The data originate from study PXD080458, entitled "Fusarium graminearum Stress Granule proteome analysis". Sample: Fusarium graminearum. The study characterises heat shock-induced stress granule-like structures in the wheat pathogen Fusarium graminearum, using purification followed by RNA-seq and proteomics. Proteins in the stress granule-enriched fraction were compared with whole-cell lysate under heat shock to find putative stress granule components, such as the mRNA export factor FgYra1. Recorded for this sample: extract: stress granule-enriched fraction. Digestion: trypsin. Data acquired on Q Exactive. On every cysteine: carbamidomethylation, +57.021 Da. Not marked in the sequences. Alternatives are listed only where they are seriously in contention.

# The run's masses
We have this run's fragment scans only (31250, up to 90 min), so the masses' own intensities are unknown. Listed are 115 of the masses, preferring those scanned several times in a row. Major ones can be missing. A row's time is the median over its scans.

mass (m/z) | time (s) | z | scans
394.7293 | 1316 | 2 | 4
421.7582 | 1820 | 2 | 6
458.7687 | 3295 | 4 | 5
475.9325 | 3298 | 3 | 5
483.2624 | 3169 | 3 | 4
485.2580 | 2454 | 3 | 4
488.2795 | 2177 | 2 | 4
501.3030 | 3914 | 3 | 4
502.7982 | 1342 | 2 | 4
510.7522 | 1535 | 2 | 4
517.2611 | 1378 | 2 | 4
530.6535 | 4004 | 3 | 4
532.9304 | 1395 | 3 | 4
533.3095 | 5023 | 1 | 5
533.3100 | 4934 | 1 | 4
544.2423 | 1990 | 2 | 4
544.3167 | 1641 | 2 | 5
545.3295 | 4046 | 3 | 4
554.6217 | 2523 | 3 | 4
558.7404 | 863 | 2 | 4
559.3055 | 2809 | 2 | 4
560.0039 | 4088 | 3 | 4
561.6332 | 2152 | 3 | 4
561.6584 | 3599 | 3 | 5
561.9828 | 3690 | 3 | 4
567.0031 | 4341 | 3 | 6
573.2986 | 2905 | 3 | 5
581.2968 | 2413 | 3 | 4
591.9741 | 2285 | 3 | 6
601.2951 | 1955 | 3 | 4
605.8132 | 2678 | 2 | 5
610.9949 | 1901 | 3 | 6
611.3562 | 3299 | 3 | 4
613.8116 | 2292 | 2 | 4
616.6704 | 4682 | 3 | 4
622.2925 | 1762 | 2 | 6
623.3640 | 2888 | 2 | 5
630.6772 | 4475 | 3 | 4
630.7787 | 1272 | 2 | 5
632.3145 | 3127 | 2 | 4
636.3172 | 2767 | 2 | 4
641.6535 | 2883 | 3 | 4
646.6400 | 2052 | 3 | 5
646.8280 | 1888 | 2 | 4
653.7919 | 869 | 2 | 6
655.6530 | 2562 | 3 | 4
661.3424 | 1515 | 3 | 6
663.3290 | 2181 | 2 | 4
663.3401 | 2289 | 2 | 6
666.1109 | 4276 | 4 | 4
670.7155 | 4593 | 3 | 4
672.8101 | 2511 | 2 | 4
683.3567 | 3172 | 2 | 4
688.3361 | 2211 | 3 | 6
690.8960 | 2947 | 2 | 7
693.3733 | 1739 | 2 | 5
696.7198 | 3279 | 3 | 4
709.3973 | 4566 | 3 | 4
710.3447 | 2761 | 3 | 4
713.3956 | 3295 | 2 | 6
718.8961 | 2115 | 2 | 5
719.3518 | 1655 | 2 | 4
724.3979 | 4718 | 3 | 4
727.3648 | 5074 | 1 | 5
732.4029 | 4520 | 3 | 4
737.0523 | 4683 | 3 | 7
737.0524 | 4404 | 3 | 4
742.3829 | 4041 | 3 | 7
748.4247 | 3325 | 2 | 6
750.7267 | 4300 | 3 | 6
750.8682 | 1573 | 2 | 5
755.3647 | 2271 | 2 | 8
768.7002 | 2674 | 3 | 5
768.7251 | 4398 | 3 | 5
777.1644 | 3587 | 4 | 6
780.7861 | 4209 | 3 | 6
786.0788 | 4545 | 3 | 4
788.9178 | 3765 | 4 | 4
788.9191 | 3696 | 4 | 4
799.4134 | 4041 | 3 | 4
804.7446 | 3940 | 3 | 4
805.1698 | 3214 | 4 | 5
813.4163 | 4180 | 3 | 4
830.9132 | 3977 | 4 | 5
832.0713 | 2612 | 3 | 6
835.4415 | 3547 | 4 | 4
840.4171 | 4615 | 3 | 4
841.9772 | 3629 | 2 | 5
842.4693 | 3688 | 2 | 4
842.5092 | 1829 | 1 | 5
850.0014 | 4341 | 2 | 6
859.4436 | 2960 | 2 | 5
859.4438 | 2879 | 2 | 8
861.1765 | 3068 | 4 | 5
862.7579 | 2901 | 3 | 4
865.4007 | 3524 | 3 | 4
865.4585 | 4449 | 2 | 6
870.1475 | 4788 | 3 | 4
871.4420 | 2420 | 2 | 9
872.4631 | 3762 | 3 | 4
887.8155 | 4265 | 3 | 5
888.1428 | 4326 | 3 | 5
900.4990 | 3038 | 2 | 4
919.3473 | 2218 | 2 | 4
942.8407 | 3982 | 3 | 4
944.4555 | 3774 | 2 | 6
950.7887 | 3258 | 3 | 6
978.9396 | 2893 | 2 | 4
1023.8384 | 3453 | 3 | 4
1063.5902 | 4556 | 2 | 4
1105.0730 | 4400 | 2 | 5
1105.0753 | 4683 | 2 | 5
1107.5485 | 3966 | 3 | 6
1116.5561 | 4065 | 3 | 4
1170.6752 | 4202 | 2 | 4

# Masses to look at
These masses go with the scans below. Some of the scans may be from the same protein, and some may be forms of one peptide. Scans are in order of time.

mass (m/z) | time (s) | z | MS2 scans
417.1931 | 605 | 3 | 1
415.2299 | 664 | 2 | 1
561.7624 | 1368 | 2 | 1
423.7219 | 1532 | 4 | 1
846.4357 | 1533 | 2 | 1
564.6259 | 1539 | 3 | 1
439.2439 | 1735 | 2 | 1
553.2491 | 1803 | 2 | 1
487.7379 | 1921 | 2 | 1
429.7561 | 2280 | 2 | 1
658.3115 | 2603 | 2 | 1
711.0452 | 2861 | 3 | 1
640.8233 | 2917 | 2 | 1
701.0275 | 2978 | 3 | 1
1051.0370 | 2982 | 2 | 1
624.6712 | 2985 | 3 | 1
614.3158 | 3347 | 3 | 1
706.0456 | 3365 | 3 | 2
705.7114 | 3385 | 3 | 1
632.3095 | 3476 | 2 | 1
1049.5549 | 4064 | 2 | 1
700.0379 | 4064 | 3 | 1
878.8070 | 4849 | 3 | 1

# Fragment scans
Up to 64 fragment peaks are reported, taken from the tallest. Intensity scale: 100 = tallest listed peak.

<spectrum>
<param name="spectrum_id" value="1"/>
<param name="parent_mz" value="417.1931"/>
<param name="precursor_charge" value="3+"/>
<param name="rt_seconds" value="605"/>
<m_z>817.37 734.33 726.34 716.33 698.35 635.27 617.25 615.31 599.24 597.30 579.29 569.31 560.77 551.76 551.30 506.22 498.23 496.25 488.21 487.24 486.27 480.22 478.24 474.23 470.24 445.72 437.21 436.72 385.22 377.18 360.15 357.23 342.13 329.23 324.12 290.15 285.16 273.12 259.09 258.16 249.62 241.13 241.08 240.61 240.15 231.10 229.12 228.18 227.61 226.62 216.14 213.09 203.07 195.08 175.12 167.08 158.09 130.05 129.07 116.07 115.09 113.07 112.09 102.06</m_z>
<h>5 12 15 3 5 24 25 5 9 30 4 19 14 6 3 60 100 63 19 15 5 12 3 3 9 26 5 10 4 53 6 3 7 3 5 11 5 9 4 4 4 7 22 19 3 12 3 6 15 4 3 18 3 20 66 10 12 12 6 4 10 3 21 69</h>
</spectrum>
Peak annotations:
- 175.12: y1 +R
- 290.15: y2 +D
- 377.18: y3 +S
- 506.22: y4 +E
- 635.27: y5 +E
- 734.33: y6 +V
- 445.72: y7++ +R
- 496.25: y8++ +T
- 560.77: y9++ +E
- 259.09: b2 +EE
- 615.31: b5 +TRV
- 158.09: y1-NH3
- 273.12: y2-NH3
- 360.15: y3-NH3
- 488.21: y4-H2O
- 617.25: y5-H2O
- 716.33: y6-H2O
- 436.72: y7-H2O++
- 437.21: y7-NH3++
- 487.24: y8-H2O++
- 551.76: y9-H2O++
- 241.08: b2-H2O
- 342.13: b3-H2O
- 498.23: b4-H2O
- 249.62: b4-H2O++
- 597.30: b5-H2O
- 726.34: b6-H2O
- 102.06: a1
- 231.10: a2
- 203.07: internal SD
- 229.12: internal VE
- 240.15: internal TR-H2O
- 258.16: internal TR
- 357.23: internal TRV
- 385.22: internal RVE
- 486.27: internal ETRV
- 112.09: imm R-NH3
Hits: {"EETRVEESDR": "99%"}

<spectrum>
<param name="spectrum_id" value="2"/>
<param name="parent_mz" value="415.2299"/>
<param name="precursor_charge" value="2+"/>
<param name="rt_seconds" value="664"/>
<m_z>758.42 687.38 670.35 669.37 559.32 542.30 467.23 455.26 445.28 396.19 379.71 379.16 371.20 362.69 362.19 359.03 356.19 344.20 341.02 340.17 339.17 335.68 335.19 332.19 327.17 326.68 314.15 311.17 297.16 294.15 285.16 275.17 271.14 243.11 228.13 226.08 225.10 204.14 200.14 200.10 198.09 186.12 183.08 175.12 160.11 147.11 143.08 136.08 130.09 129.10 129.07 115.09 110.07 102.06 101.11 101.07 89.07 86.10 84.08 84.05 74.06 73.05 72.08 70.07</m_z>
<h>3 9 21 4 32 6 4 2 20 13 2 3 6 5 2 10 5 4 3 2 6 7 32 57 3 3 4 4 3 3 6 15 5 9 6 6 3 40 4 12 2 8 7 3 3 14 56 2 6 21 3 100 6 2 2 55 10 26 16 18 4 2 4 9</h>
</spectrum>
Peak annotations:
- 147.11: y1 +K
- 204.14: y2 +G
- 275.17: y3 +A
- 332.19: y4 +G
- 445.28: y5 +L
- 559.32: y6 +N
- 687.38: y7 +Q
- 344.20: y7++
- 758.42: y8 +A
- 379.71: y8++
- 143.08: b2 +AA
- 271.14: b3 +Q
- 129.10: y1-H2O
- 130.09: y1-NH3
- 186.12: y2-H2O
- 542.30: y6-NH3
- 670.35: y7-NH3
- 335.68: y7-NH3++
- 371.20: y8-NH3++
- 115.09: a2
- 129.07: internal GA
- 200.10: internal AQ
- 200.14: internal NL-CO
- 228.13: internal NL
- 243.11: internal QN
- 285.16: internal NLG
- 314.15: internal AQN
- 356.19: internal QNL
- 84.05: imm Q-NH3
- 84.08: imm K-NH3
- 86.10: imm L/I
- 101.07: imm Q
- 101.11: imm K
Hits: {"AAQNLGAGK": "99%"}

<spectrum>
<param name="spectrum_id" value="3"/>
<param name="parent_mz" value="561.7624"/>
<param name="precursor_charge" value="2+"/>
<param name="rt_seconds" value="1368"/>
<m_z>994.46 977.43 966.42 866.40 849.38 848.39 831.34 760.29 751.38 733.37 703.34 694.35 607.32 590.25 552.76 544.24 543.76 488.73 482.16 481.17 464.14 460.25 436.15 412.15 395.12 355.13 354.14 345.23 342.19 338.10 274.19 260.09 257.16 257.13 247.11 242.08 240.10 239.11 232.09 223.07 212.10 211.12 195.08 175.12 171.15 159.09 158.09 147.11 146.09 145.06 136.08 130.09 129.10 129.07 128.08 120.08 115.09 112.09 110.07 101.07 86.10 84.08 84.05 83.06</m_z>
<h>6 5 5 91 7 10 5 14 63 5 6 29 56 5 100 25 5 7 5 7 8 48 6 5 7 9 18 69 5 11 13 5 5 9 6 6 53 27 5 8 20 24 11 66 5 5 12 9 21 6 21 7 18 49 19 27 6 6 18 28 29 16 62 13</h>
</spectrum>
Peak annotations:
- 175.12: y1 +R
- 274.19: y2 +V
- 345.23: y3 +A
- 460.25: y4 +D
- 607.32: y5 +F
- 694.35: y6 +S
- 751.38: y7 +G
- 866.40: y8 +D
- 994.46: y9 +Q
- 257.13: b2 +QQ
- 158.09: y1-NH3
- 257.16: y2-NH3
- 733.37: y7-H2O
- 848.39: y8-H2O
- 849.38: y8-NH3
- 977.43: y9-NH3
- 488.73: y9-H2O++
- 239.11: b2-H2O
- 240.10: b2-NH3
- 354.14: b3-H2O
- 355.13: b3-NH3
- 412.15: b4-NH3
- 760.29: b7-H2O
- 101.07: a1
- 552.76: p-H2O++
- 145.06: internal GS
- 242.08: internal DGS-H2O
- 260.09: internal DGS
- 84.05: imm Q-NH3
- 112.09: imm R-NH3
- 120.08: imm F
Hits: {"QQDGSFDAVR": "99%"}

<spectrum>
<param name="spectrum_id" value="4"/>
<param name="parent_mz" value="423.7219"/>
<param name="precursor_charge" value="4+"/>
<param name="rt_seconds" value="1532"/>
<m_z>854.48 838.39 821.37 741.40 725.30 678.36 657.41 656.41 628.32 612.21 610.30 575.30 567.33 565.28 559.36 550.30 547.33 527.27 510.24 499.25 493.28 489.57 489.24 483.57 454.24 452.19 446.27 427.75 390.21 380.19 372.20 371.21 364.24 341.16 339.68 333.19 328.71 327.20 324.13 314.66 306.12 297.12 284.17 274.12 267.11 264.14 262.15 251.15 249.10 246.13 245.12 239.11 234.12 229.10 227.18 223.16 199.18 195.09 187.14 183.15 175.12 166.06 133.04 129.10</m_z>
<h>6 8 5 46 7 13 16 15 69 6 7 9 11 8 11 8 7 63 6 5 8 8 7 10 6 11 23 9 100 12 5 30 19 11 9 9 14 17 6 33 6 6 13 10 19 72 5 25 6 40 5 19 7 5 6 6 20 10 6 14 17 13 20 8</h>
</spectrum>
Peak annotations:
- 175.12: y1 +R
- 262.15: y2 +S
- 333.19: y3 +A
- 390.21: y4 +G
- 527.27: y5 +H
- 264.14: y5++
- 628.32: y6 +T
- 314.66: y6++
- 741.40: y7 +L
- 371.21: y7++
- 854.48: y8 +I
- 427.75: y8++
- 489.24: y13+++
- 227.18: b2 +LI
- 364.24: b3 +H
- 493.28: b4 +E
- 550.30: b5 +G
- 678.36: b6 +Q
- 339.68: b6++
- 838.39: b7 +C
- 245.12: y2-NH3
- 372.20: y4-H2O
- 510.24: y5-NH3
- 610.30: y6-H2O
- 499.25: y9-NH3++
- 821.37: b7-NH3
- 199.18: a2
- 195.09: internal HG
- 223.16: internal IH-CO
- 239.11: internal TH
- 246.13: internal CI-CO
- 249.10: internal HE-H2O
- 251.15: internal IH
- 267.11: internal HE
- 274.12: internal CI
- 306.12: internal HEG-H2O
- 324.13: internal HEG
- 380.19: internal IHE
- 452.19: internal HEGQ
- 133.04: imm C(cam)
- 489.57: y13+++ M+1
Hits: {"LIHEGQCILTHGASR": "99%"}

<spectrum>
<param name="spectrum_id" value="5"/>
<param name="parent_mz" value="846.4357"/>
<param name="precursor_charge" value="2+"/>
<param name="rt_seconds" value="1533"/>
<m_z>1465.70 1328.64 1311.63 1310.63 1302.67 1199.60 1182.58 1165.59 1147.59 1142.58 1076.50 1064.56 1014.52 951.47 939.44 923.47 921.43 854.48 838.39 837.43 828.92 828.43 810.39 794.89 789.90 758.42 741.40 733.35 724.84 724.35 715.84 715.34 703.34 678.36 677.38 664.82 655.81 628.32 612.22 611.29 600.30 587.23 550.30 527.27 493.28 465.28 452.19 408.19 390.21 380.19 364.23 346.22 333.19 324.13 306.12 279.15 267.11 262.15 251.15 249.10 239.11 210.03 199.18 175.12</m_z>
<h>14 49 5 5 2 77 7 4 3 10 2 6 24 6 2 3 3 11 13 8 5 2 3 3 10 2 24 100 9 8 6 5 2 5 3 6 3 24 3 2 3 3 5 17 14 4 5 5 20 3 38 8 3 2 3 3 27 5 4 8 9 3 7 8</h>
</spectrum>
Same neutral mass as scan 4, in a different charge state and at about the same time. Recurring here: scan 4's y1, y2, y3, y4, y5, y6, y7 and y8.
Peak annotations:
- 175.12: y1 +R
- 262.15: y2 +S
- 333.19: y3 +A
- 390.21: y4 +G
- 527.27: y5 +H
- 628.32: y6 +T
- 741.40: y7 +L
- 854.48: y8 +I
- 1014.52: y9 +C
- 1142.58: y10 +Q
- 1199.60: y11 +G
- 600.30: y11++
- 1328.64: y12 +E
- 664.82: y12++
- 1465.70: y13 +H
- 733.35: y13++
- 789.90: y14++ +I
- 364.23: b3 +LIH
- 493.28: b4 +E
- 550.30: b5 +G
- 678.36: b6 +Q
- 838.39: b7 +C
- 951.47: b8 +I
- 1064.56: b9 +L
- 1302.67: b11 +TH
- 611.29: y6-NH3
- 1182.58: y11-NH3
- 1310.63: y12-H2O
- 655.81: y12-H2O++
- 724.35: y13-H2O++
- 724.84: y13-NH3++
- 346.22: b3-H2O
- 1147.59: b10-H2O
- 199.18: a2
- 465.28: a4
- 810.39: a7
- 837.43: p-H2O++
- 239.11: internal TH
- 249.10: internal HE-H2O
- 251.15: internal IH
- 267.11: internal HE
- 306.12: internal HEG-H2O
- 324.13: internal HEG
- 380.19: internal IHE
- 452.19: internal HEGQ
- 1311.63: y12-H2O M+1
Hits: {"LIHEGQCILTHGASR": "99%"}

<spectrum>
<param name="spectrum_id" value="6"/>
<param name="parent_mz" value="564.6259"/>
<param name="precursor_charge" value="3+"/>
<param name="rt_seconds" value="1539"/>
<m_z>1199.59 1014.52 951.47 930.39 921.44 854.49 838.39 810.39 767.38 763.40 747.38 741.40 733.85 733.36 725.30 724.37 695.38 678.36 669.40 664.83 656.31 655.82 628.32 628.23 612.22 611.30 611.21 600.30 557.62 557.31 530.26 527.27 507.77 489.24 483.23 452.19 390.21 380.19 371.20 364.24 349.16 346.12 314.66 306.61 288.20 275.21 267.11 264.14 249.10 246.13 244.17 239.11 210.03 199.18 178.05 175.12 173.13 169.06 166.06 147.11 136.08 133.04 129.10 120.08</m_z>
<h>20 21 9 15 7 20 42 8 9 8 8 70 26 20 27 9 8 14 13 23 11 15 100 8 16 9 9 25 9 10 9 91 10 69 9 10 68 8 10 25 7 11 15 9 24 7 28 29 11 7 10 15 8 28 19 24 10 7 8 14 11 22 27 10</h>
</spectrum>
The same neutral mass as scan 5, at another charge and at about the same time. Shared peaks include that scan's y6, y7, y8, y9, y11, y11++, y12++ and y13++.
Peak annotations:
- 175.12: y1 +R
- 390.21: y4 +GAS
- 527.27: y5 +H
- 264.14: y5++
- 628.32: y6 +T
- 314.66: y6++
- 741.40: y7 +L
- 371.20: y7++
- 854.49: y8 +I
- 1014.52: y9 +C
- 507.77: y9++
- 1199.59: y11 +GQ
- 600.30: y11++
- 664.83: y12++ +E
- 733.36: y13++ +H
- 489.24: y13+++
- 364.24: b3 +LIH
- 678.36: b6 +EGQ
- 838.39: b7 +C
- 951.47: b8 +I
- 655.82: y12-H2O++
- 656.31: y12-NH3++
- 199.18: a2
- 810.39: a7
- 239.11: internal TH
- 249.10: internal HE-H2O
- 267.11: internal HE
- 346.12: internal GQC
- 380.19: internal IHE
- 133.04: imm C(cam)
- 733.85: y13++ M+1
Hits: {"LIHEGQCILTHGASR": "99%"}

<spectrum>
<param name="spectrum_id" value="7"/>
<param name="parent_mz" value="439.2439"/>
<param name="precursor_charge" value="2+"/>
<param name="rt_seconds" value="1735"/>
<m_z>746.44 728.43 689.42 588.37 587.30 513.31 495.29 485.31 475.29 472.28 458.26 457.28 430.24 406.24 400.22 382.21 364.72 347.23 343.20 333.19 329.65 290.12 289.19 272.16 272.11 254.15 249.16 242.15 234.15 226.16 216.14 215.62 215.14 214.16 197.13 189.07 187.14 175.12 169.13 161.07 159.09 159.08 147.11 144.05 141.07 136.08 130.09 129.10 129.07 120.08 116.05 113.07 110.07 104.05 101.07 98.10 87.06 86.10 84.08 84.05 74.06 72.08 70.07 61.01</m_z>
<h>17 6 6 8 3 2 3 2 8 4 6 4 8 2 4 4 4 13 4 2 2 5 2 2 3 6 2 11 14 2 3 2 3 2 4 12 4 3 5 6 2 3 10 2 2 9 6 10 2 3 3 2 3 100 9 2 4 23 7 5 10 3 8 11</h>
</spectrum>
Peak annotations:
- 147.11: y1 +K
- 234.15: y2 +S
- 347.23: y3 +L
- 475.29: y4 +Q
- 588.37: y5 +L
- 689.42: y6 +T
- 746.44: y7 +G
- 189.07: b2 +MG
- 290.12: b3 +T
- 129.10: y1-H2O
- 130.09: y1-NH3
- 216.14: y2-H2O
- 457.28: y4-H2O
- 458.26: y4-NH3
- 728.43: y7-H2O
- 364.72: y7-H2O++
- 272.11: b3-H2O
- 161.07: a2
- 430.24: p-H2O++
- 141.07: internal GT-H2O
- 159.08: internal GT
- 187.14: internal TL-CO
- 197.13: internal TL-H2O
- 214.16: internal LQ-CO
- 215.14: internal TL
- 242.15: internal LQ
- 254.15: internal GTL-H2O
- 272.16: internal GTL
- 343.20: internal TLQ
- 400.22: internal GTLQ
- 74.06: imm T
- 84.05: imm Q-NH3
- 84.08: imm K-NH3
- 86.10: imm L/I
- 101.07: imm Q
- 104.05: imm M
Hits: {"MGTLQLSK": "99%"}

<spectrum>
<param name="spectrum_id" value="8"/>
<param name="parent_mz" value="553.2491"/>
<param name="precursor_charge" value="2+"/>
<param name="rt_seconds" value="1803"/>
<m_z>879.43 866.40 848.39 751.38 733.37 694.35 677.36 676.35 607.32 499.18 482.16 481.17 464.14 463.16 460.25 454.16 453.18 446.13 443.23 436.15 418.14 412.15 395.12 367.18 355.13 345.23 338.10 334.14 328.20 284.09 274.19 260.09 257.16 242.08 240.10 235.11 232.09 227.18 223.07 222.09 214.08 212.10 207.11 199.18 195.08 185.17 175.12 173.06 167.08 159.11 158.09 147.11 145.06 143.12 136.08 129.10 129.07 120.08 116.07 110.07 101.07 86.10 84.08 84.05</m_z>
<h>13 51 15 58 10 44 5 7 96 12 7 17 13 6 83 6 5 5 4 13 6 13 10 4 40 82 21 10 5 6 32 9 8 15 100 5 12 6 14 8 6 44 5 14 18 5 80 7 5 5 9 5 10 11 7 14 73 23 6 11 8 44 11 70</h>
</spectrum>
Relative to scan 3, the neutral mass is about 17.03 Da lighter. Recurring here: scan 3's y1, y2, y3, y4, y5, y6, y7 and y8. Shifted by that mass: scan 3's b2 to 240.10.
Peak annotations:
- 175.12: y1 +R
- 274.19: y2 +V
- 345.23: y3 +A
- 460.25: y4 +D
- 607.32: y5 +F
- 694.35: y6 +S
- 751.38: y7 +G
- 866.40: y8 +D
- 240.10: b2 +[-17.0265]-QQ
- 355.13: b3 +D
- 412.15: b4 +G
- 499.18: b5 +S
- 158.09: y1-NH3
- 257.16: y2-NH3
- 328.20: y3-NH3
- 443.23: y4-NH3
- 676.35: y6-H2O
- 733.37: y7-H2O
- 367.18: y7-H2O++
- 848.39: y8-H2O
- 222.09: b2-H2O
- 223.07: b2-NH3
- 338.10: b3-NH3
- 395.12: b4-NH3
- 481.17: b5-H2O
- 84.05: a1
- 212.10: a2
- 145.06: internal GS
- 173.06: internal DG
- 207.11: internal SF-CO
- 235.11: internal SF
- 242.08: internal DGS-H2O
- 260.09: internal DGS
- 334.14: internal FDA
- 101.07: imm Q
- 120.08: imm F
Hits: {"[-17.0265]-QQDGSFDAVR": "99%"}

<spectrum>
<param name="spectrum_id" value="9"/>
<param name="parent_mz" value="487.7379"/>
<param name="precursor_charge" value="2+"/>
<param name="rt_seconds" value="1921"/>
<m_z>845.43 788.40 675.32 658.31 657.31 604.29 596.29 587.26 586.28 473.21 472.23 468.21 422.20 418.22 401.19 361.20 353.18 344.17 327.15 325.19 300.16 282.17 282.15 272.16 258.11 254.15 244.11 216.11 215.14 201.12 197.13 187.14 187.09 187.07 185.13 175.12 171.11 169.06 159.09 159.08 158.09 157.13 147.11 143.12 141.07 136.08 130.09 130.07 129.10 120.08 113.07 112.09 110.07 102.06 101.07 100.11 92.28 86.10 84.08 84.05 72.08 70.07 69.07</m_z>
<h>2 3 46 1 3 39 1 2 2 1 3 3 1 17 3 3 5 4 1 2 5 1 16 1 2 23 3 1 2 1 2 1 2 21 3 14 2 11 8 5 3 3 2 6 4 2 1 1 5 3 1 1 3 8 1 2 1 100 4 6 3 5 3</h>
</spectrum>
Peak annotations:
- 175.12: y1 +R
- 361.20: y2 +W
- 418.22: y3 +G
- 604.29: y5 +DA
- 675.32: y6 +A
- 788.40: y7 +I
- 845.43: y8 +G
- 187.07: b2 +EG
- 300.16: b3 +I
- 158.09: y1-NH3
- 344.17: y2-NH3
- 401.19: y3-NH3
- 472.23: y4-NH3
- 586.28: y5-H2O
- 587.26: y5-NH3
- 657.31: y6-H2O
- 169.06: b2-H2O
- 282.15: b3-H2O
- 353.18: b4-H2O
- 468.21: b5-H2O
- 102.06: a1
- 159.08: a2
- 272.16: a3
- 143.12: internal GI-CO
- 157.13: internal IA-CO
- 171.11: internal GI
- 185.13: internal IA
- 216.11: internal GW-CO
- 244.11: internal GW
- 258.11: internal ADA
- 84.05: imm E-H2O
- 86.10: imm L/I
- 112.09: imm R-NH3
- 159.09: imm W
Hits: {"EGIADAGWR": "99%"}

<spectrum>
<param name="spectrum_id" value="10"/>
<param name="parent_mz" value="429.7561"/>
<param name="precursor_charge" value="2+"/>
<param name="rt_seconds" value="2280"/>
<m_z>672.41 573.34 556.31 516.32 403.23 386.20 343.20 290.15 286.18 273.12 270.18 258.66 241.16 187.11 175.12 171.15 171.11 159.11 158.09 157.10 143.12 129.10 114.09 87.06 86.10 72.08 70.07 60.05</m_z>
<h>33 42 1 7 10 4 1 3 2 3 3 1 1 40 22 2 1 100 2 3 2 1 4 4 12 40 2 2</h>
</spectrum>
Peak annotations:
- 175.12: y1 +R
- 290.15: y2 +D
- 403.23: y3 +L
- 516.32: y4 +I
- 258.66: y4++
- 573.34: y5 +G
- 672.41: y6 +V
- 187.11: b2 +SV
- 286.18: b3 +V
- 343.20: b4 +G
- 158.09: y1-NH3
- 273.12: y2-NH3
- 386.20: y3-NH3
- 556.31: y5-NH3
- 60.05: a1
- 159.11: a2
- 129.10: internal VG-CO
- 143.12: internal GI-CO
- 157.10: internal VG
- 171.11: internal GI
- 270.18: internal VGI
- 72.08: imm V
- 86.10: imm L/I
Hits: {"SVVGILDR": "99%"}

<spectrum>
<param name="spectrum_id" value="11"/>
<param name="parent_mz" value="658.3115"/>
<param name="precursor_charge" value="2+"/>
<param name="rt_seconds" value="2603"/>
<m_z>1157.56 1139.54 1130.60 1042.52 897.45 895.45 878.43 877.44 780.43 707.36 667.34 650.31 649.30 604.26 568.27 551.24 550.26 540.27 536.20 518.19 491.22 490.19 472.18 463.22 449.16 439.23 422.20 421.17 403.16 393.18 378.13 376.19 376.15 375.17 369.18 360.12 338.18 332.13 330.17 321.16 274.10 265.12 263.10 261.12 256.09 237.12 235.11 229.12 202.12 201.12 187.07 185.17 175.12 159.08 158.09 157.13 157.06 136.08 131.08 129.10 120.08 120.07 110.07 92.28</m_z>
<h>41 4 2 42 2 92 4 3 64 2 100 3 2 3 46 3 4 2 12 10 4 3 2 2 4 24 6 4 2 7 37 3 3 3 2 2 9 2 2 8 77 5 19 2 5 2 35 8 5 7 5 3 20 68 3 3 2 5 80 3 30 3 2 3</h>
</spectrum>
Peak annotations:
- 175.12: y1 +R
- 338.18: y2 +Y
- 439.23: y3 +T
- 568.27: y4 +E
- 667.34: y5 +V
- 780.43: y6 +I
- 895.45: y7 +D
- 1042.52: y8 +F
- 1157.56: y9 +D
- 159.08: b2 +SA
- 274.10: b3 +D
- 421.17: b4 +F
- 536.20: b5 +D
- 158.09: y1-NH3
- 321.16: y2-NH3
- 422.20: y3-NH3
- 550.26: y4-H2O
- 650.31: y5-NH3
- 877.44: y7-H2O
- 878.43: y7-NH3
- 1139.54: y9-H2O
- 256.09: b3-H2O
- 403.16: b4-H2O
- 518.19: b5-H2O
- 131.08: a2
- 393.18: a4
- 649.30: p-H2O++
- 187.07: internal AD
- 201.12: internal DI-CO
- 229.12: internal DI
- 235.11: internal DF-CO
- 237.12: internal TY-CO
- 263.10: internal DF
- 265.12: internal TY
- 330.17: internal VET
- 376.19: internal FDI
- 378.13: internal DFD
- 449.16: internal ADFD
- 491.22: internal DFDI
- 120.08: imm F
- 136.08: imm Y
Hits: {"SADFDIVETYR": "99%"}

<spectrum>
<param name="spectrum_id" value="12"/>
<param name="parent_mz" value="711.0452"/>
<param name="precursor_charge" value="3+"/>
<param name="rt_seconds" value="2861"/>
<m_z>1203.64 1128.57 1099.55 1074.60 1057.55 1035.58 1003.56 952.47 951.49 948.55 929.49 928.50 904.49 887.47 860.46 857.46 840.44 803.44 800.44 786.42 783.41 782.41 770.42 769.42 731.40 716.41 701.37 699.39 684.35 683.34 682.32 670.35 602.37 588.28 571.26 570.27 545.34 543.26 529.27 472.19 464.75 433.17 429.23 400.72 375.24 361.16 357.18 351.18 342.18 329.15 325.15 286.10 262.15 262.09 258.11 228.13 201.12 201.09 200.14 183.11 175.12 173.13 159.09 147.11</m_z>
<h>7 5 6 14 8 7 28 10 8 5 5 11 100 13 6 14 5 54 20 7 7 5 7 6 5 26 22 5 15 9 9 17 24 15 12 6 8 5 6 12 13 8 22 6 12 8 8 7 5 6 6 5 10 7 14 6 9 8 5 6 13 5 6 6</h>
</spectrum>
Peak annotations:
- 175.12: y1 +R
- 262.15: y2 +S
- 375.24: y3 +I
- 545.34: y5 +GI
- 602.37: y6 +G
- 716.41: y7 +N
- 803.44: y8 +S
- 904.49: y9 +T
- 1003.56: y10 +V
- 1074.60: y11 +A
- 1203.64: y12 +E
- 228.13: b2 +QV
- 342.18: b3 +N
- 588.28: b5 +M[+15.9949]V
- 701.37: b6 +L
- 800.44: b7 +V
- 857.46: b8 +G
- 928.50: b9 +A
- 1057.55: b10 +E
- 1128.57: b11 +A
- 699.39: y7-NH3
- 786.42: y8-NH3
- 887.47: y9-NH3
- 325.15: b3-NH3
- 472.19: b4-NH3
- 570.27: b5-H2O
- 571.26: b5-NH3
- 684.35: b6-NH3
- 783.41: b7-NH3
- 840.44: b8-NH3
- 200.14: a2
- 173.13: internal VT-CO
- 183.11: internal VT-H2O
- 201.09: internal AE
- 201.12: internal VT
- 258.11: internal GAE
- 262.09: internal NM[+15.9949]
- 329.15: internal GAEA
- 357.18: internal VGAE
- 361.16: internal VNM[+15.9949]
Hits: {"QVNM[+15.9949]VLVGAEAVTSNGGIISR": "99%"}
Probable second peptide in the scan: VRADVEVTCFGYDGIDAIK (3+, m/z 710.02): y1 147.11, b6 670.35, y7 731.40, b7 769.42, y9 951.49

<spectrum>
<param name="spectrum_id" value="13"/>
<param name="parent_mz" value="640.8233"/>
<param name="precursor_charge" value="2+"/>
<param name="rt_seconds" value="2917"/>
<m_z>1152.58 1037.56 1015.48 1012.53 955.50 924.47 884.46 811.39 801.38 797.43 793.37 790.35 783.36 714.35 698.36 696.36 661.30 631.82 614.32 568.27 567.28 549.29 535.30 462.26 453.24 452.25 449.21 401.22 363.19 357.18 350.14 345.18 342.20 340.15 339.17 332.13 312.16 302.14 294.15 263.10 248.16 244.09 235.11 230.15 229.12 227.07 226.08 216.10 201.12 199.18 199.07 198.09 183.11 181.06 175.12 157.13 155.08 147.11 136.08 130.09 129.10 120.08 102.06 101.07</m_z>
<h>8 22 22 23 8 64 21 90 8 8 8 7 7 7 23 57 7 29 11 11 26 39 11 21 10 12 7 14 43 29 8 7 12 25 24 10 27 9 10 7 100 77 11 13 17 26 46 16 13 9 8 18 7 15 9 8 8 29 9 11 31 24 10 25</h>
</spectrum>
Peak annotations:
- 147.11: y1 +K
- 248.16: y2 +T
- 363.19: y3 +D
- 462.26: y4 +V
- 549.29: y5 +S
- 696.36: y6 +F
- 811.39: y7 +D
- 924.47: y8 +L
- 1037.56: y9 +I
- 1152.58: y10 +D
- 244.09: b2 +QD
- 357.18: b3 +I
- 129.10: y1-H2O
- 130.09: y1-NH3
- 230.15: y2-H2O
- 345.18: y3-H2O
- 793.37: y7-H2O
- 226.08: b2-H2O
- 227.07: b2-NH3
- 339.17: b3-H2O
- 340.15: b3-NH3
- 452.25: b4-H2O
- 453.24: b4-NH3
- 567.28: b5-H2O
- 714.35: b6-H2O
- 801.38: b7-H2O
- 1015.48: b9-H2O
- 101.07: a1
- 216.10: a2
- 631.82: p-H2O++
- 201.12: internal DI-CO
- 229.12: internal DI
- 235.11: internal FS
- 263.10: internal DF
- 302.14: internal SVD
- 332.13: internal DFS-H2O
- 342.20: internal DIL
- 350.14: internal DFS
- 449.21: internal DFSV
- 120.08: imm F
Hits: {"QDILDFSVDTK": "99%"}
Probable second peptide in the scan: VGLGASVYGFVGR (2+, m/z 641.35): y1 175.12, y5 535.30, y6 698.36, y8 884.46, y9 955.50, y10 1012.53

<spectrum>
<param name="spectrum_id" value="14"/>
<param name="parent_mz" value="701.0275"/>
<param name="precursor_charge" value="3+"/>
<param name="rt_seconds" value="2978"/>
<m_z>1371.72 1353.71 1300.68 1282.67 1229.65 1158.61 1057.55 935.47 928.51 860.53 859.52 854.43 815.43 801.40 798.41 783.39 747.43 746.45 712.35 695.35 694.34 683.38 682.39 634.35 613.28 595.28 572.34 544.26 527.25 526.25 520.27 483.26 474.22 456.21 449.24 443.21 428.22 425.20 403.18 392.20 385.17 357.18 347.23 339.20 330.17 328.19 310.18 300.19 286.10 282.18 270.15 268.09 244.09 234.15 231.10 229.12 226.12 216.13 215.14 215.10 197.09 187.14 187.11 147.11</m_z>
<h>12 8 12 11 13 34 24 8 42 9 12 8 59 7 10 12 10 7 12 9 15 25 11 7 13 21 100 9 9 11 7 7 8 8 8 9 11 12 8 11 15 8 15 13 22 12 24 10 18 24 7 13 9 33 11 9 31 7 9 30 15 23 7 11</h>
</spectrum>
Peak annotations:
- 147.11: y1 +K
- 234.15: y2 +S
- 347.23: y3 +I
- 572.34: y5 +PQ
- 815.43: y7 +DQ
- 928.51: y8 +I
- 1057.55: y9 +E
- 1158.61: y10 +T
- 1229.65: y11 +A
- 1300.68: y12 +A
- 1371.72: y13 +A
- 215.10: b2 +[+42.0106]-AT
- 328.19: b3 +I
- 443.21: b4 +D
- 544.26: b5 +T
- 801.40: b8 +SVA
- 216.13: y2-H2O
- 682.39: y6-H2O
- 683.38: y6-NH3
- 798.41: y7-NH3
- 520.27: y9-H2O++
- 1282.67: y12-H2O
- 1353.71: y13-H2O
- 935.47: y18-NH3++
- 197.09: b2-H2O
- 310.18: b3-H2O
- 425.20: b4-H2O
- 526.25: b5-H2O
- 613.28: b6-H2O
- 712.35: b7-H2O
- 783.39: b8-H2O
- 854.43: b9-H2O
- 187.11: a2
- 300.19: a3
- 695.35: p-NH3+++
- 187.14: internal TI-CO
- 215.14: internal TI
- 226.12: internal QP
- 229.12: internal ID
- 231.10: internal TE
- 244.09: internal DQ
- 330.17: internal TID
- 339.20: internal PQI
- 357.18: internal IDQ
- 403.18: internal DTSV
Hits: {"[+42.0106]-ATIDTSVAAATEIDQPQISK": "99%"}

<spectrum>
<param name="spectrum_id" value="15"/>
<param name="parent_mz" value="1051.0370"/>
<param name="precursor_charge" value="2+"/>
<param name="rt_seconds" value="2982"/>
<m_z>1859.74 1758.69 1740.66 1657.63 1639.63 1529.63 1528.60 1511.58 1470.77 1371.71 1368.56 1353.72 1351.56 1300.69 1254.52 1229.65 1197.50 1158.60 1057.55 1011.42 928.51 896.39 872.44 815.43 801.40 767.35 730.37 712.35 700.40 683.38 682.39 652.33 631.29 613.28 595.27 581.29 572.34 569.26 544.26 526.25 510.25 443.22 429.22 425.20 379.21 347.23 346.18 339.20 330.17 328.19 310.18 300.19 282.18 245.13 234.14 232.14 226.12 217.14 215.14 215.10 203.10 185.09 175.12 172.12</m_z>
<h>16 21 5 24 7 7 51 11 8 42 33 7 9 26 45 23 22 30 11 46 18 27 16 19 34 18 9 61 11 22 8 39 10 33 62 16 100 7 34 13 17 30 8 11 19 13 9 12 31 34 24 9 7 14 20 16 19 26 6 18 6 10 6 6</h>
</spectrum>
Same neutral mass as scan 14, in a different charge state and at about the same time. Recurring here: that scan's y5, y7, y8, y9, y10, y11, y12 and y13.
Peak annotations:
- 234.14: y2 +SK
- 347.23: y3 +I
- 572.34: y5 +PQ
- 700.40: y6 +Q
- 815.43: y7 +D
- 928.51: y8 +I
- 1057.55: y9 +E
- 1158.60: y10 +T
- 1229.65: y11 +A
- 1300.69: y12 +A
- 1371.71: y13 +A
- 1470.77: y14 +V
- 215.10: b2 +[+42.0106]-AT
- 328.19: b3 +I
- 443.22: b4 +D
- 544.26: b5 +T
- 631.29: b6 +S
- 730.37: b7 +V
- 801.40: b8 +A
- 872.44: b9 +A
- 682.39: y6-H2O
- 683.38: y6-NH3
- 1353.72: y13-H2O
- 310.18: b3-H2O
- 425.20: b4-H2O
- 526.25: b5-H2O
- 613.28: b6-H2O
- 712.35: b7-H2O
- 300.19: a3
- 215.14: internal TI
- 226.12: internal QP
- 330.17: internal TID
- 339.20: internal PQI
Hits: {"[+42.0106]-ATIDTSVAAATEIDQPQISK": "99%"}

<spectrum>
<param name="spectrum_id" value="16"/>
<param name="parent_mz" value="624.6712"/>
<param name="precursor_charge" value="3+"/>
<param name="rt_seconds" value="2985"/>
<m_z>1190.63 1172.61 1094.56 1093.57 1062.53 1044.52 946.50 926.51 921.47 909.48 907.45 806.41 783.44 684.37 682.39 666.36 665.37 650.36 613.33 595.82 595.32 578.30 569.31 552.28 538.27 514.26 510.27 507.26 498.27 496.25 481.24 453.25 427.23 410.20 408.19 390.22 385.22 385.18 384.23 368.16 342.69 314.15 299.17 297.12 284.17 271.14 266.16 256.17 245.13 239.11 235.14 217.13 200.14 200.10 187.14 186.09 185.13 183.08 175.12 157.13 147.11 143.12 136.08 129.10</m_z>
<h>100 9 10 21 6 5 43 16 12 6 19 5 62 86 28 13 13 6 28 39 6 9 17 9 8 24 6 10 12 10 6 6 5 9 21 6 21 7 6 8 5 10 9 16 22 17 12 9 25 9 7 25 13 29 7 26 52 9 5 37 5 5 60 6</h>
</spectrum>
Peak annotations:
- 147.11: y1 +K
- 284.17: y2 +H
- 385.22: y3 +T
- 514.26: y4 +E
- 613.33: y5 +V
- 684.37: y6 +A
- 342.69: y6++
- 783.44: y7 +V
- 946.50: y8 +Y
- 1093.57: y9 +F
- 1190.63: y10 +P
- 595.82: y10++
- 185.13: b2 +LA
- 256.17: b3 +A
- 384.23: b4 +Q
- 569.31: b6 +AN
- 682.39: b7 +L
- 926.51: b9 +PF
- 129.10: y1-H2O
- 266.16: y2-H2O
- 496.25: y4-H2O
- 595.32: y5-H2O
- 666.36: y6-H2O
- 1172.61: y10-H2O
- 552.28: b6-NH3
- 665.37: b7-NH3
- 157.13: a2
- 186.09: internal AN
- 200.10: internal AQ
- 217.13: internal PF-CO
- 239.11: internal TH
- 245.13: internal PF
- 271.14: internal AAQ
- 299.17: internal ANL
- 314.15: internal QAN
- 368.16: internal ETH
- 408.19: internal PFY
- 427.23: internal QANL
- 481.24: internal FYVA
- 507.26: internal PFYV
- 578.30: internal PFYVA
- 136.08: imm Y
Hits: {"LAAQANLPFYVAVETHK": "98%"}

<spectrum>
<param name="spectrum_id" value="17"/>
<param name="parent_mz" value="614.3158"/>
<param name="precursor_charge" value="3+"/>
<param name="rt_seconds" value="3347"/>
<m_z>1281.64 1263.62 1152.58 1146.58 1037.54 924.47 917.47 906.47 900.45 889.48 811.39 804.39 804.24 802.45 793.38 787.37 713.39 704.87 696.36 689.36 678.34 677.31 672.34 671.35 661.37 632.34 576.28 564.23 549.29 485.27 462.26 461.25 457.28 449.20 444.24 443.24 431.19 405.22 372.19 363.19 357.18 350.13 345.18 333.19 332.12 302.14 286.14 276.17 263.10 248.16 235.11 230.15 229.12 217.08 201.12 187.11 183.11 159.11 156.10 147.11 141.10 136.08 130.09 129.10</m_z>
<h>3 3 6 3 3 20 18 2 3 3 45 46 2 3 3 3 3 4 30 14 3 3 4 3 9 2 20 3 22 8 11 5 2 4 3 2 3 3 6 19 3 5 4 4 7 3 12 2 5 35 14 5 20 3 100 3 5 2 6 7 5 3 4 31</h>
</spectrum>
Relative to scan 13, the neutral mass is about 560.29 Da heavier. Recurring here: scan 13's y2, y3, y4, y5, y6, y7, y8 and y10. Moved by the same mass: that scan's b2 to 804.39 (b7 here), b3 to 917.47 (b8 here).
Peak annotations:
- 147.11: y1 +K
- 248.16: y2 +T
- 363.19: y3 +D
- 462.26: y4 +V
- 549.29: y5 +S
- 696.36: y6 +F
- 811.39: y7 +D
- 924.47: y8 +L
- 1152.58: y10 +DI
- 704.87: y12++ +KQ
- 229.12: b2 +DI
- 286.14: b3 +G
- 689.36: b6 +FKQ
- 804.39: b7 +D
- 917.47: b8 +I
- 129.10: y1-H2O
- 130.09: y1-NH3
- 230.15: y2-H2O
- 345.18: y3-H2O
- 444.24: y4-H2O
- 678.34: y6-H2O
- 793.38: y7-H2O
- 1263.62: y11-NH3
- 671.35: b6-H2O
- 672.34: b6-NH3
- 787.37: b7-NH3
- 900.45: b8-NH3
- 201.12: a2
- 661.37: a6
- 889.48: a8
- 159.11: internal SV-CO
- 187.11: internal SV
- 217.08: internal DT
- 235.11: internal FS
- 263.10: internal DF
- 276.17: internal FK
- 302.14: internal SVD
- 332.12: internal DFS-H2O
- 333.19: internal GFK
- 350.13: internal DFS
- 357.18: internal QDI
- 372.19: internal KQD
- 449.20: internal DFSV
- 461.25: internal GFKQ
- 485.27: internal KQDI
Hits: {"DIGFKQDILDFSVDTK": "99%"}

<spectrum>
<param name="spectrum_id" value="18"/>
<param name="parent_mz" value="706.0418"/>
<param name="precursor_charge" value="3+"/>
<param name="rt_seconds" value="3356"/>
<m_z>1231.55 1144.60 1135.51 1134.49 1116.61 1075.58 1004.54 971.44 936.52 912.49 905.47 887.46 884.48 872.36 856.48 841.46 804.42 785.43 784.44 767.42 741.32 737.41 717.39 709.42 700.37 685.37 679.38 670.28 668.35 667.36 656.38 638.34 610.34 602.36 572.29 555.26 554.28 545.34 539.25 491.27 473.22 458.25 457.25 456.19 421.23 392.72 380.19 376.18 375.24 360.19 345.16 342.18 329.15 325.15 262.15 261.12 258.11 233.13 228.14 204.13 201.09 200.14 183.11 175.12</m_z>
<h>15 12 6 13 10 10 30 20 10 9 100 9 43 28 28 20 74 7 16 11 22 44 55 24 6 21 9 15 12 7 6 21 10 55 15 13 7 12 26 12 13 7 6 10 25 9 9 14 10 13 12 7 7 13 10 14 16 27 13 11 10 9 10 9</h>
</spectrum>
Relative to scan 12, the neutral mass is about 15.01 Da lighter. The peaks in common include scan 12's b2, b3, y1, y2, y3, y5 and y6.
Peak annotations:
- 175.12: y1 +R
- 262.15: y2 +S
- 375.24: y3 +I
- 545.34: y5 +GI
- 602.36: y6 +G
- 717.39: y7 +N[+0.9840]
- 804.42: y8 +S
- 905.47: y9 +T
- 1004.54: y10 +V
- 1075.58: y11 +A
- 638.34: y13++ +AE
- 228.14: b2 +QV
- 342.18: b3 +N
- 473.22: b4 +M
- 572.29: b5 +V
- 685.37: b6 +L
- 784.44: b7 +V
- 841.46: b8 +G
- 912.49: b9 +A
- 887.46: y9-H2O
- 325.15: b3-NH3
- 456.19: b4-NH3
- 554.28: b5-H2O
- 555.26: b5-NH3
- 667.36: b6-H2O
- 668.35: b6-NH3
- 767.42: b7-NH3
- 200.14: a2
- 700.37: p-NH3+++
- 201.09: internal AE
- 258.11: internal GAE
- 329.15: internal GAEA
- 345.16: internal VNM
Hits: {"QVNMVLVGAEAVTSN[+0.9840]GGIISR": "99%"}

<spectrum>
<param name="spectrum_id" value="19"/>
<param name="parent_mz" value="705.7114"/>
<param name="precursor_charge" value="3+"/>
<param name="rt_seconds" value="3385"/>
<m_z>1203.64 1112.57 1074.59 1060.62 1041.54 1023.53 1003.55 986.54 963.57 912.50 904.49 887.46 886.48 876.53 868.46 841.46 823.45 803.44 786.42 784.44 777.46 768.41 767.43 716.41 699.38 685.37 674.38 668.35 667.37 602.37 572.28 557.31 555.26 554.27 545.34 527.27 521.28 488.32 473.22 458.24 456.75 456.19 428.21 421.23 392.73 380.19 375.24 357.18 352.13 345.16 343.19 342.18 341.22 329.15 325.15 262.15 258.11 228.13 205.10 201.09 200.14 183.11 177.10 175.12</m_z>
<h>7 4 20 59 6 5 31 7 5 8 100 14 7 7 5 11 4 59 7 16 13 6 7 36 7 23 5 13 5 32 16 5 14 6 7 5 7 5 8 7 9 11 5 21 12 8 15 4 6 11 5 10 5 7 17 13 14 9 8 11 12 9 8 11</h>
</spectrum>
Relative to scan 18, the neutral mass is about 0.99 Da lighter. Recurring here: that scan's b7, b8, b9, y1, y2, y3, y5 and y6. Moved by the same mass: that scan's y7 to 716.41, y8 to 803.44, y9 to 904.49, y10 to 1003.55, y11 to 1074.59.
Peak annotations:
- 175.12: y1 +R
- 262.15: y2 +S
- 375.24: y3 +I
- 488.32: y4 +I
- 545.34: y5 +G
- 602.37: y6 +G
- 716.41: y7 +N
- 803.44: y8 +S
- 904.49: y9 +T
- 1003.55: y10 +V
- 1074.59: y11 +A
- 1203.64: y12 +E
- 228.13: b2 +QV
- 342.18: b3 +N
- 473.22: b4 +M
- 572.28: b5 +V
- 685.37: b6 +L
- 784.44: b7 +V
- 841.46: b8 +G
- 912.50: b9 +A
- 1041.54: b10 +E
- 1112.57: b11 +A
- 699.38: y7-NH3
- 786.42: y8-NH3
- 886.48: y9-H2O
- 887.46: y9-NH3
- 986.54: y10-NH3
- 325.15: b3-NH3
- 456.19: b4-NH3
- 554.27: b5-H2O
- 555.26: b5-NH3
- 667.37: b6-H2O
- 668.35: b6-NH3
- 823.45: b8-H2O
- 1023.53: b10-H2O
- 200.14: a2
- 201.09: internal AE
- 258.11: internal GAE
- 329.15: internal GAEA
- 341.22: internal LVGA
- 345.16: internal VNM
- 357.18: internal VGAE
- 458.24: internal NMVL
Hits: {"QVNMVLVGAEAVTSNGGIISR": "99%"}

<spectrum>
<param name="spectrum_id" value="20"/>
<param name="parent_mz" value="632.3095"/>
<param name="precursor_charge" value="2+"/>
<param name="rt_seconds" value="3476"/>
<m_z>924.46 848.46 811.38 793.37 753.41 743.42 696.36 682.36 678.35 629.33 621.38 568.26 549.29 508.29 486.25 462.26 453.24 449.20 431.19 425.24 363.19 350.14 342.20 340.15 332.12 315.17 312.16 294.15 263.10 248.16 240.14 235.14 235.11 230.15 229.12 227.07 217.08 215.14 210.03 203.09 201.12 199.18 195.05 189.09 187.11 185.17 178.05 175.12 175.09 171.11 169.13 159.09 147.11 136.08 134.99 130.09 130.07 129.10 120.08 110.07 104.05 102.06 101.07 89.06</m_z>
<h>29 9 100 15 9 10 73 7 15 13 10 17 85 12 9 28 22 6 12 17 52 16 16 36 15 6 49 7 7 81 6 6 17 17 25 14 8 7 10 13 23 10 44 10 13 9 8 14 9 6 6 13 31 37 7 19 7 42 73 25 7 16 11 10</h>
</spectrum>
Relative to scan 13, the neutral mass is about 17.03 Da lighter. Shared peaks include that scan's y1, y2, y3, y4, y5, y6, y7 and y8. Moved by the same mass: that scan's b2 to 227.07, b3 to 340.15.
Peak annotations:
- 147.11: y1 +K
- 248.16: y2 +T
- 363.19: y3 +D
- 462.26: y4 +V
- 549.29: y5 +S
- 696.36: y6 +F
- 811.38: y7 +D
- 924.46: y8 +L
- 227.07: b2 +[-17.0265]-QD
- 340.15: b3 +I
- 453.24: b4 +L
- 568.26: b5 +D
- 129.10: y1-H2O
- 130.09: y1-NH3
- 230.15: y2-H2O
- 678.35: y6-H2O
- 793.37: y7-H2O
- 312.16: a3
- 425.24: a4
- 187.11: internal SV
- 189.09: internal DT-CO
- 201.12: internal DI-CO
- 217.08: internal DT
- 229.12: internal DI
- 235.11: internal FS
- 263.10: internal DF
- 332.12: internal DFS-H2O
- 342.20: internal DIL
- 350.14: internal DFS
- 449.20: internal DFSV
- 101.07: imm Q
- 120.08: imm F
Hits: {"[-17.0265]-QDILDFSVDTK": "99%"}

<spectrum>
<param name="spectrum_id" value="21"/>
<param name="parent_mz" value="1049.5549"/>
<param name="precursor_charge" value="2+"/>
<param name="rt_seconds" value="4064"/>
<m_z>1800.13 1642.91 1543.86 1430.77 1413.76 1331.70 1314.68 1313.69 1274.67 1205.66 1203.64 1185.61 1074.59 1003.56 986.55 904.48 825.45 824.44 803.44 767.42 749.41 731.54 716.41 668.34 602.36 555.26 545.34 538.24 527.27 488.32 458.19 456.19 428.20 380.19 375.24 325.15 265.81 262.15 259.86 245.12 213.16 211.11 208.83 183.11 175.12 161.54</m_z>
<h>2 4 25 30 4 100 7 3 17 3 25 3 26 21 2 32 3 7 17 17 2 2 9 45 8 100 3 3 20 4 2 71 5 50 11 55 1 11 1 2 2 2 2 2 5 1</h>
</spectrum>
Relative to scan 19, this peptide measures about 17.02 Da lighter. The peaks in common include scan 19's y5, y6, y7, y8, y9, y10, y11 and y12. Moved by the same mass: scan 19's b3 to 325.15, b4 to 456.19, b5 to 555.26, b6 to 668.34, b7 to 767.42.
Peak annotations:
- 175.12: y1 +R
- 262.15: y2 +S
- 375.24: y3 +I
- 488.32: y4 +I
- 545.34: y5 +G
- 602.36: y6 +G
- 716.41: y7 +N
- 803.44: y8 +S
- 904.48: y9 +T
- 1003.56: y10 +V
- 1074.59: y11 +A
- 1203.64: y12 +E
- 1274.67: y13 +A
- 1331.70: y14 +G
- 1430.77: y15 +V
- 1543.86: y16 +L
- 1642.91: y17 +V
- 211.11: b2 +[-17.0265]-QV
- 325.15: b3 +N
- 456.19: b4 +M
- 555.26: b5 +V
- 668.34: b6 +L
- 767.42: b7 +V
- 824.44: b8 +G
- 245.12: y2-NH3
- 1313.69: y14-H2O
- 538.24: b5-NH3
- 183.11: a2
- 527.27: a5
- 213.16: internal VL
Hits: {"[-17.0265]-QVNMVLVGAEAVTSNGGIISR": "99%"}

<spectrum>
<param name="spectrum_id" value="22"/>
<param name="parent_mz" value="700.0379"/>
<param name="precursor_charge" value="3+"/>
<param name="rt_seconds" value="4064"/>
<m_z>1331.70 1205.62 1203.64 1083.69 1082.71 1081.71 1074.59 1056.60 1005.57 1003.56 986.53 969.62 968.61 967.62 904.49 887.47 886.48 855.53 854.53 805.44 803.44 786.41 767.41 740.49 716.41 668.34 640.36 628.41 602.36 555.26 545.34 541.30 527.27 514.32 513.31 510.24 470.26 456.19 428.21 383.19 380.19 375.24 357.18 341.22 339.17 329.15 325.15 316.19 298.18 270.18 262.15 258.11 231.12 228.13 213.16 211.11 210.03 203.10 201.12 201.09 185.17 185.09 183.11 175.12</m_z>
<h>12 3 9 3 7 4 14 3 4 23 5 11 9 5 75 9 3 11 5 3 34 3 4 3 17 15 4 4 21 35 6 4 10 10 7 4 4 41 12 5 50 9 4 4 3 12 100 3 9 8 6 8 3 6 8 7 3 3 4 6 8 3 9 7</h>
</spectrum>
Same neutral mass as scan 21, in a different charge state and at about the same time. Shared peaks include that scan's y6, y7, y8, y9, y10, y11, y12 and y14.
Peak annotations:
- 175.12: y1 +R
- 262.15: y2 +S
- 375.24: y3 +I
- 545.34: y5 +GI
- 602.36: y6 +G
- 716.41: y7 +N
- 803.44: y8 +S
- 904.49: y9 +T
- 1003.56: y10 +V
- 1074.59: y11 +A
- 1203.64: y12 +E
- 1331.70: y14 +GA
- 211.11: b2 +[-17.0265]-QV
- 325.15: b3 +N
- 456.19: b4 +M
- 555.26: b5 +V
- 668.34: b6 +L
- 767.41: b7 +V
- 786.41: y8-NH3
- 886.48: y9-H2O
- 986.53: y10-NH3
- 183.11: a2
- 527.27: a5
- 185.17: internal VL-CO
- 201.09: internal AE
- 201.12: internal VT
- 213.16: internal VL
- 228.13: internal VGA
- 231.12: internal MV
- 258.11: internal GAE
- 270.18: internal LVG
- 329.15: internal GAEA
- 341.22: internal LVGA
- 357.18: internal VGAE
Hits: {"[-17.0265]-QVNMVLVGAEAVTSNGGIISR": "99%"}

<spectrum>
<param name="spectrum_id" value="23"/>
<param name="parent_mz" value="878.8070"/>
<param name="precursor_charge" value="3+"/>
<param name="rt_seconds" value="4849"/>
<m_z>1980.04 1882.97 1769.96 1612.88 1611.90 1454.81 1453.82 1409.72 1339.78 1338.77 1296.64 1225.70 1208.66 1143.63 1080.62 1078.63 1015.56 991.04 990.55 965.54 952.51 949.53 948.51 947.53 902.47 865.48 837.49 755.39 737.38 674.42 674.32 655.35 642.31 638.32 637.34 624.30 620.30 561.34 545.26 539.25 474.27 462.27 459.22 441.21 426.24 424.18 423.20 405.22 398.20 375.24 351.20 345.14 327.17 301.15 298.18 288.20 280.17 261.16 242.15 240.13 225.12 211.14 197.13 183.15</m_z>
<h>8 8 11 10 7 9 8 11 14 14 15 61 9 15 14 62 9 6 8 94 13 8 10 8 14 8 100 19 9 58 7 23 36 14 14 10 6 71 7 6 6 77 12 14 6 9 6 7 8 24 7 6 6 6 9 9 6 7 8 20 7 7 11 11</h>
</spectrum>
Peak annotations:
- 288.20: y2 +LR
- 375.24: y3 +S
- 462.27: y4 +S
- 561.34: y5 +V
- 674.42: y6 +L
- 837.49: y7 +Y
- 965.54: y8 +Q
- 1078.63: y9 +L
- 1225.70: y10 +F
- 1338.77: y11 +L
- 1453.82: y12 +D
- 1611.90: y14 +GT
- 1769.96: y16 +SA
- 1980.04: y18 +PL
- 990.55: y18++
- 459.22: b5
- 655.35: b7 +PV
- 865.48: b9 +PL
- 952.51: b10 +S
- 1296.64: b14
- 1409.72: b15 +L
- 947.53: y8-H2O
- 948.51: y8-NH3
- 474.27: y8-H2O++
- 1208.66: y10-NH3
- 240.13: b3-H2O
- 327.17: b4-H2O
- 441.21: b5-H2O
- 539.25: b6-NH3
- 637.34: b7-H2O
- 638.32: b7-NH3
- 183.15: internal PL-CO
- 197.13: internal PV
- 211.14: internal PL
- 242.15: internal LQ
- 261.16: internal LF
- 280.17: internal PLS-H2O
- 298.18: internal PLS
- 301.15: internal VSN
- 345.14: internal AGTD
- 398.20: internal VSNP
- 426.24: internal PLSAG
Hits: {"ASVSNPVPLSAGTDLFLQYLVSSLR": "99%"}

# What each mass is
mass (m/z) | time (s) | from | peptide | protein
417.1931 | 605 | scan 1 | EETRVEESDR | Translation initiation factor eIF2B subunit alpha (A0A2H3GVL6)
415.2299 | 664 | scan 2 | AAQNLGAGK | Translation initiation factor eIF2B subunit alpha (A0A2H3GVL6)
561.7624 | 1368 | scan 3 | QQDGSFDAVR | Translation initiation factor eIF2B subunit alpha (A0A2H3GVL6)
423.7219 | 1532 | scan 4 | LIHEGQCILTHGASR | Translation initiation factor eIF2B subunit alpha (A0A2H3GVL6)
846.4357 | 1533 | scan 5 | LIHEGQCILTHGASR | Translation initiation factor eIF2B subunit alpha (A0A2H3GVL6)
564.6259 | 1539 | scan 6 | LIHEGQCILTHGASR | Translation initiation factor eIF2B subunit alpha (A0A2H3GVL6)
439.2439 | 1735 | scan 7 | MGTLQLSK | Translation initiation factor eIF2B subunit alpha (A0A2H3GVL6)
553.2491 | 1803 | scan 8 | [-17.0265]-QQDGSFDAVR | Translation initiation factor eIF2B subunit alpha (A0A2H3GVL6)
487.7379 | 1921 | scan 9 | EGIADAGWR | Translation initiation factor eIF2B subunit alpha (A0A2H3GVL6)
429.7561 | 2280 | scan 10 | SVVGILDR | Translation initiation factor eIF2B subunit alpha (A0A2H3GVL6)
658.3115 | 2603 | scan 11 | SADFDIVETYR | Translation initiation factor eIF2B subunit alpha (A0A2H3GVL6)
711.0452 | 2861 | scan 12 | QVNM[+15.9949]VLVGAEAVTSNGGIISR | Translation initiation factor eIF2B subunit alpha (A0A2H3GVL6)
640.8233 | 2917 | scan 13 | QDILDFSVDTK | Translation initiation factor eIF2B subunit alpha (A0A2H3GVL6)
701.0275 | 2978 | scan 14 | [+42.0106]-ATIDTSVAAATEIDQPQISK | Translation initiation factor eIF2B subunit alpha (A0A2H3GVL6)
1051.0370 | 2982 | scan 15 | [+42.0106]-ATIDTSVAAATEIDQPQISK | Translation initiation factor eIF2B subunit alpha (A0A2H3GVL6)
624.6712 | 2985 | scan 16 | LAAQANLPFYVAVETHK | Translation initiation factor eIF2B subunit alpha (A0A2H3GVL6)
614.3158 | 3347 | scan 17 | DIGFKQDILDFSVDTK | Translation initiation factor eIF2B subunit alpha (A0A2H3GVL6)
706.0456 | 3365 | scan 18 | QVNMVLVGAEAVTSN[+0.9840]GGIISR | Translation initiation factor eIF2B subunit alpha (A0A2H3GVL6)
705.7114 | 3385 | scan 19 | QVNMVLVGAEAVTSNGGIISR | Translation initiation factor eIF2B subunit alpha (A0A2H3GVL6)
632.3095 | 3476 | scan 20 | [-17.0265]-QDILDFSVDTK | Translation initiation factor eIF2B subunit alpha (A0A2H3GVL6)
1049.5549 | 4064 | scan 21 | [-17.0265]-QVNMVLVGAEAVTSNGGIISR | Translation initiation factor eIF2B subunit alpha (A0A2H3GVL6)
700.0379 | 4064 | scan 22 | [-17.0265]-QVNMVLVGAEAVTSNGGIISR | Translation initiation factor eIF2B subunit alpha (A0A2H3GVL6)
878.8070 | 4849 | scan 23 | ASVSNPVPLSAGTDLFLQYLVSSLR | Translation initiation factor eIF2B subunit alpha (A0A2H3GVL6)

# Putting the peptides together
- Scans 1, 2, 3, 4, 5, 6, 7, 8, 9, 10, 11, 12, 13, 14, 15, 16, 17, 18, 19, 20, 21, 22 and 23: 14 peptides of Translation initiation factor eIF2B subunit alpha (FUG_LOCUS18804, A0A2H3GVL6, Gibberella zeae). These scans cover residues 2-32, 79-113, 132-172, 180-189, 218-263 and 274-289 of its 333 residues.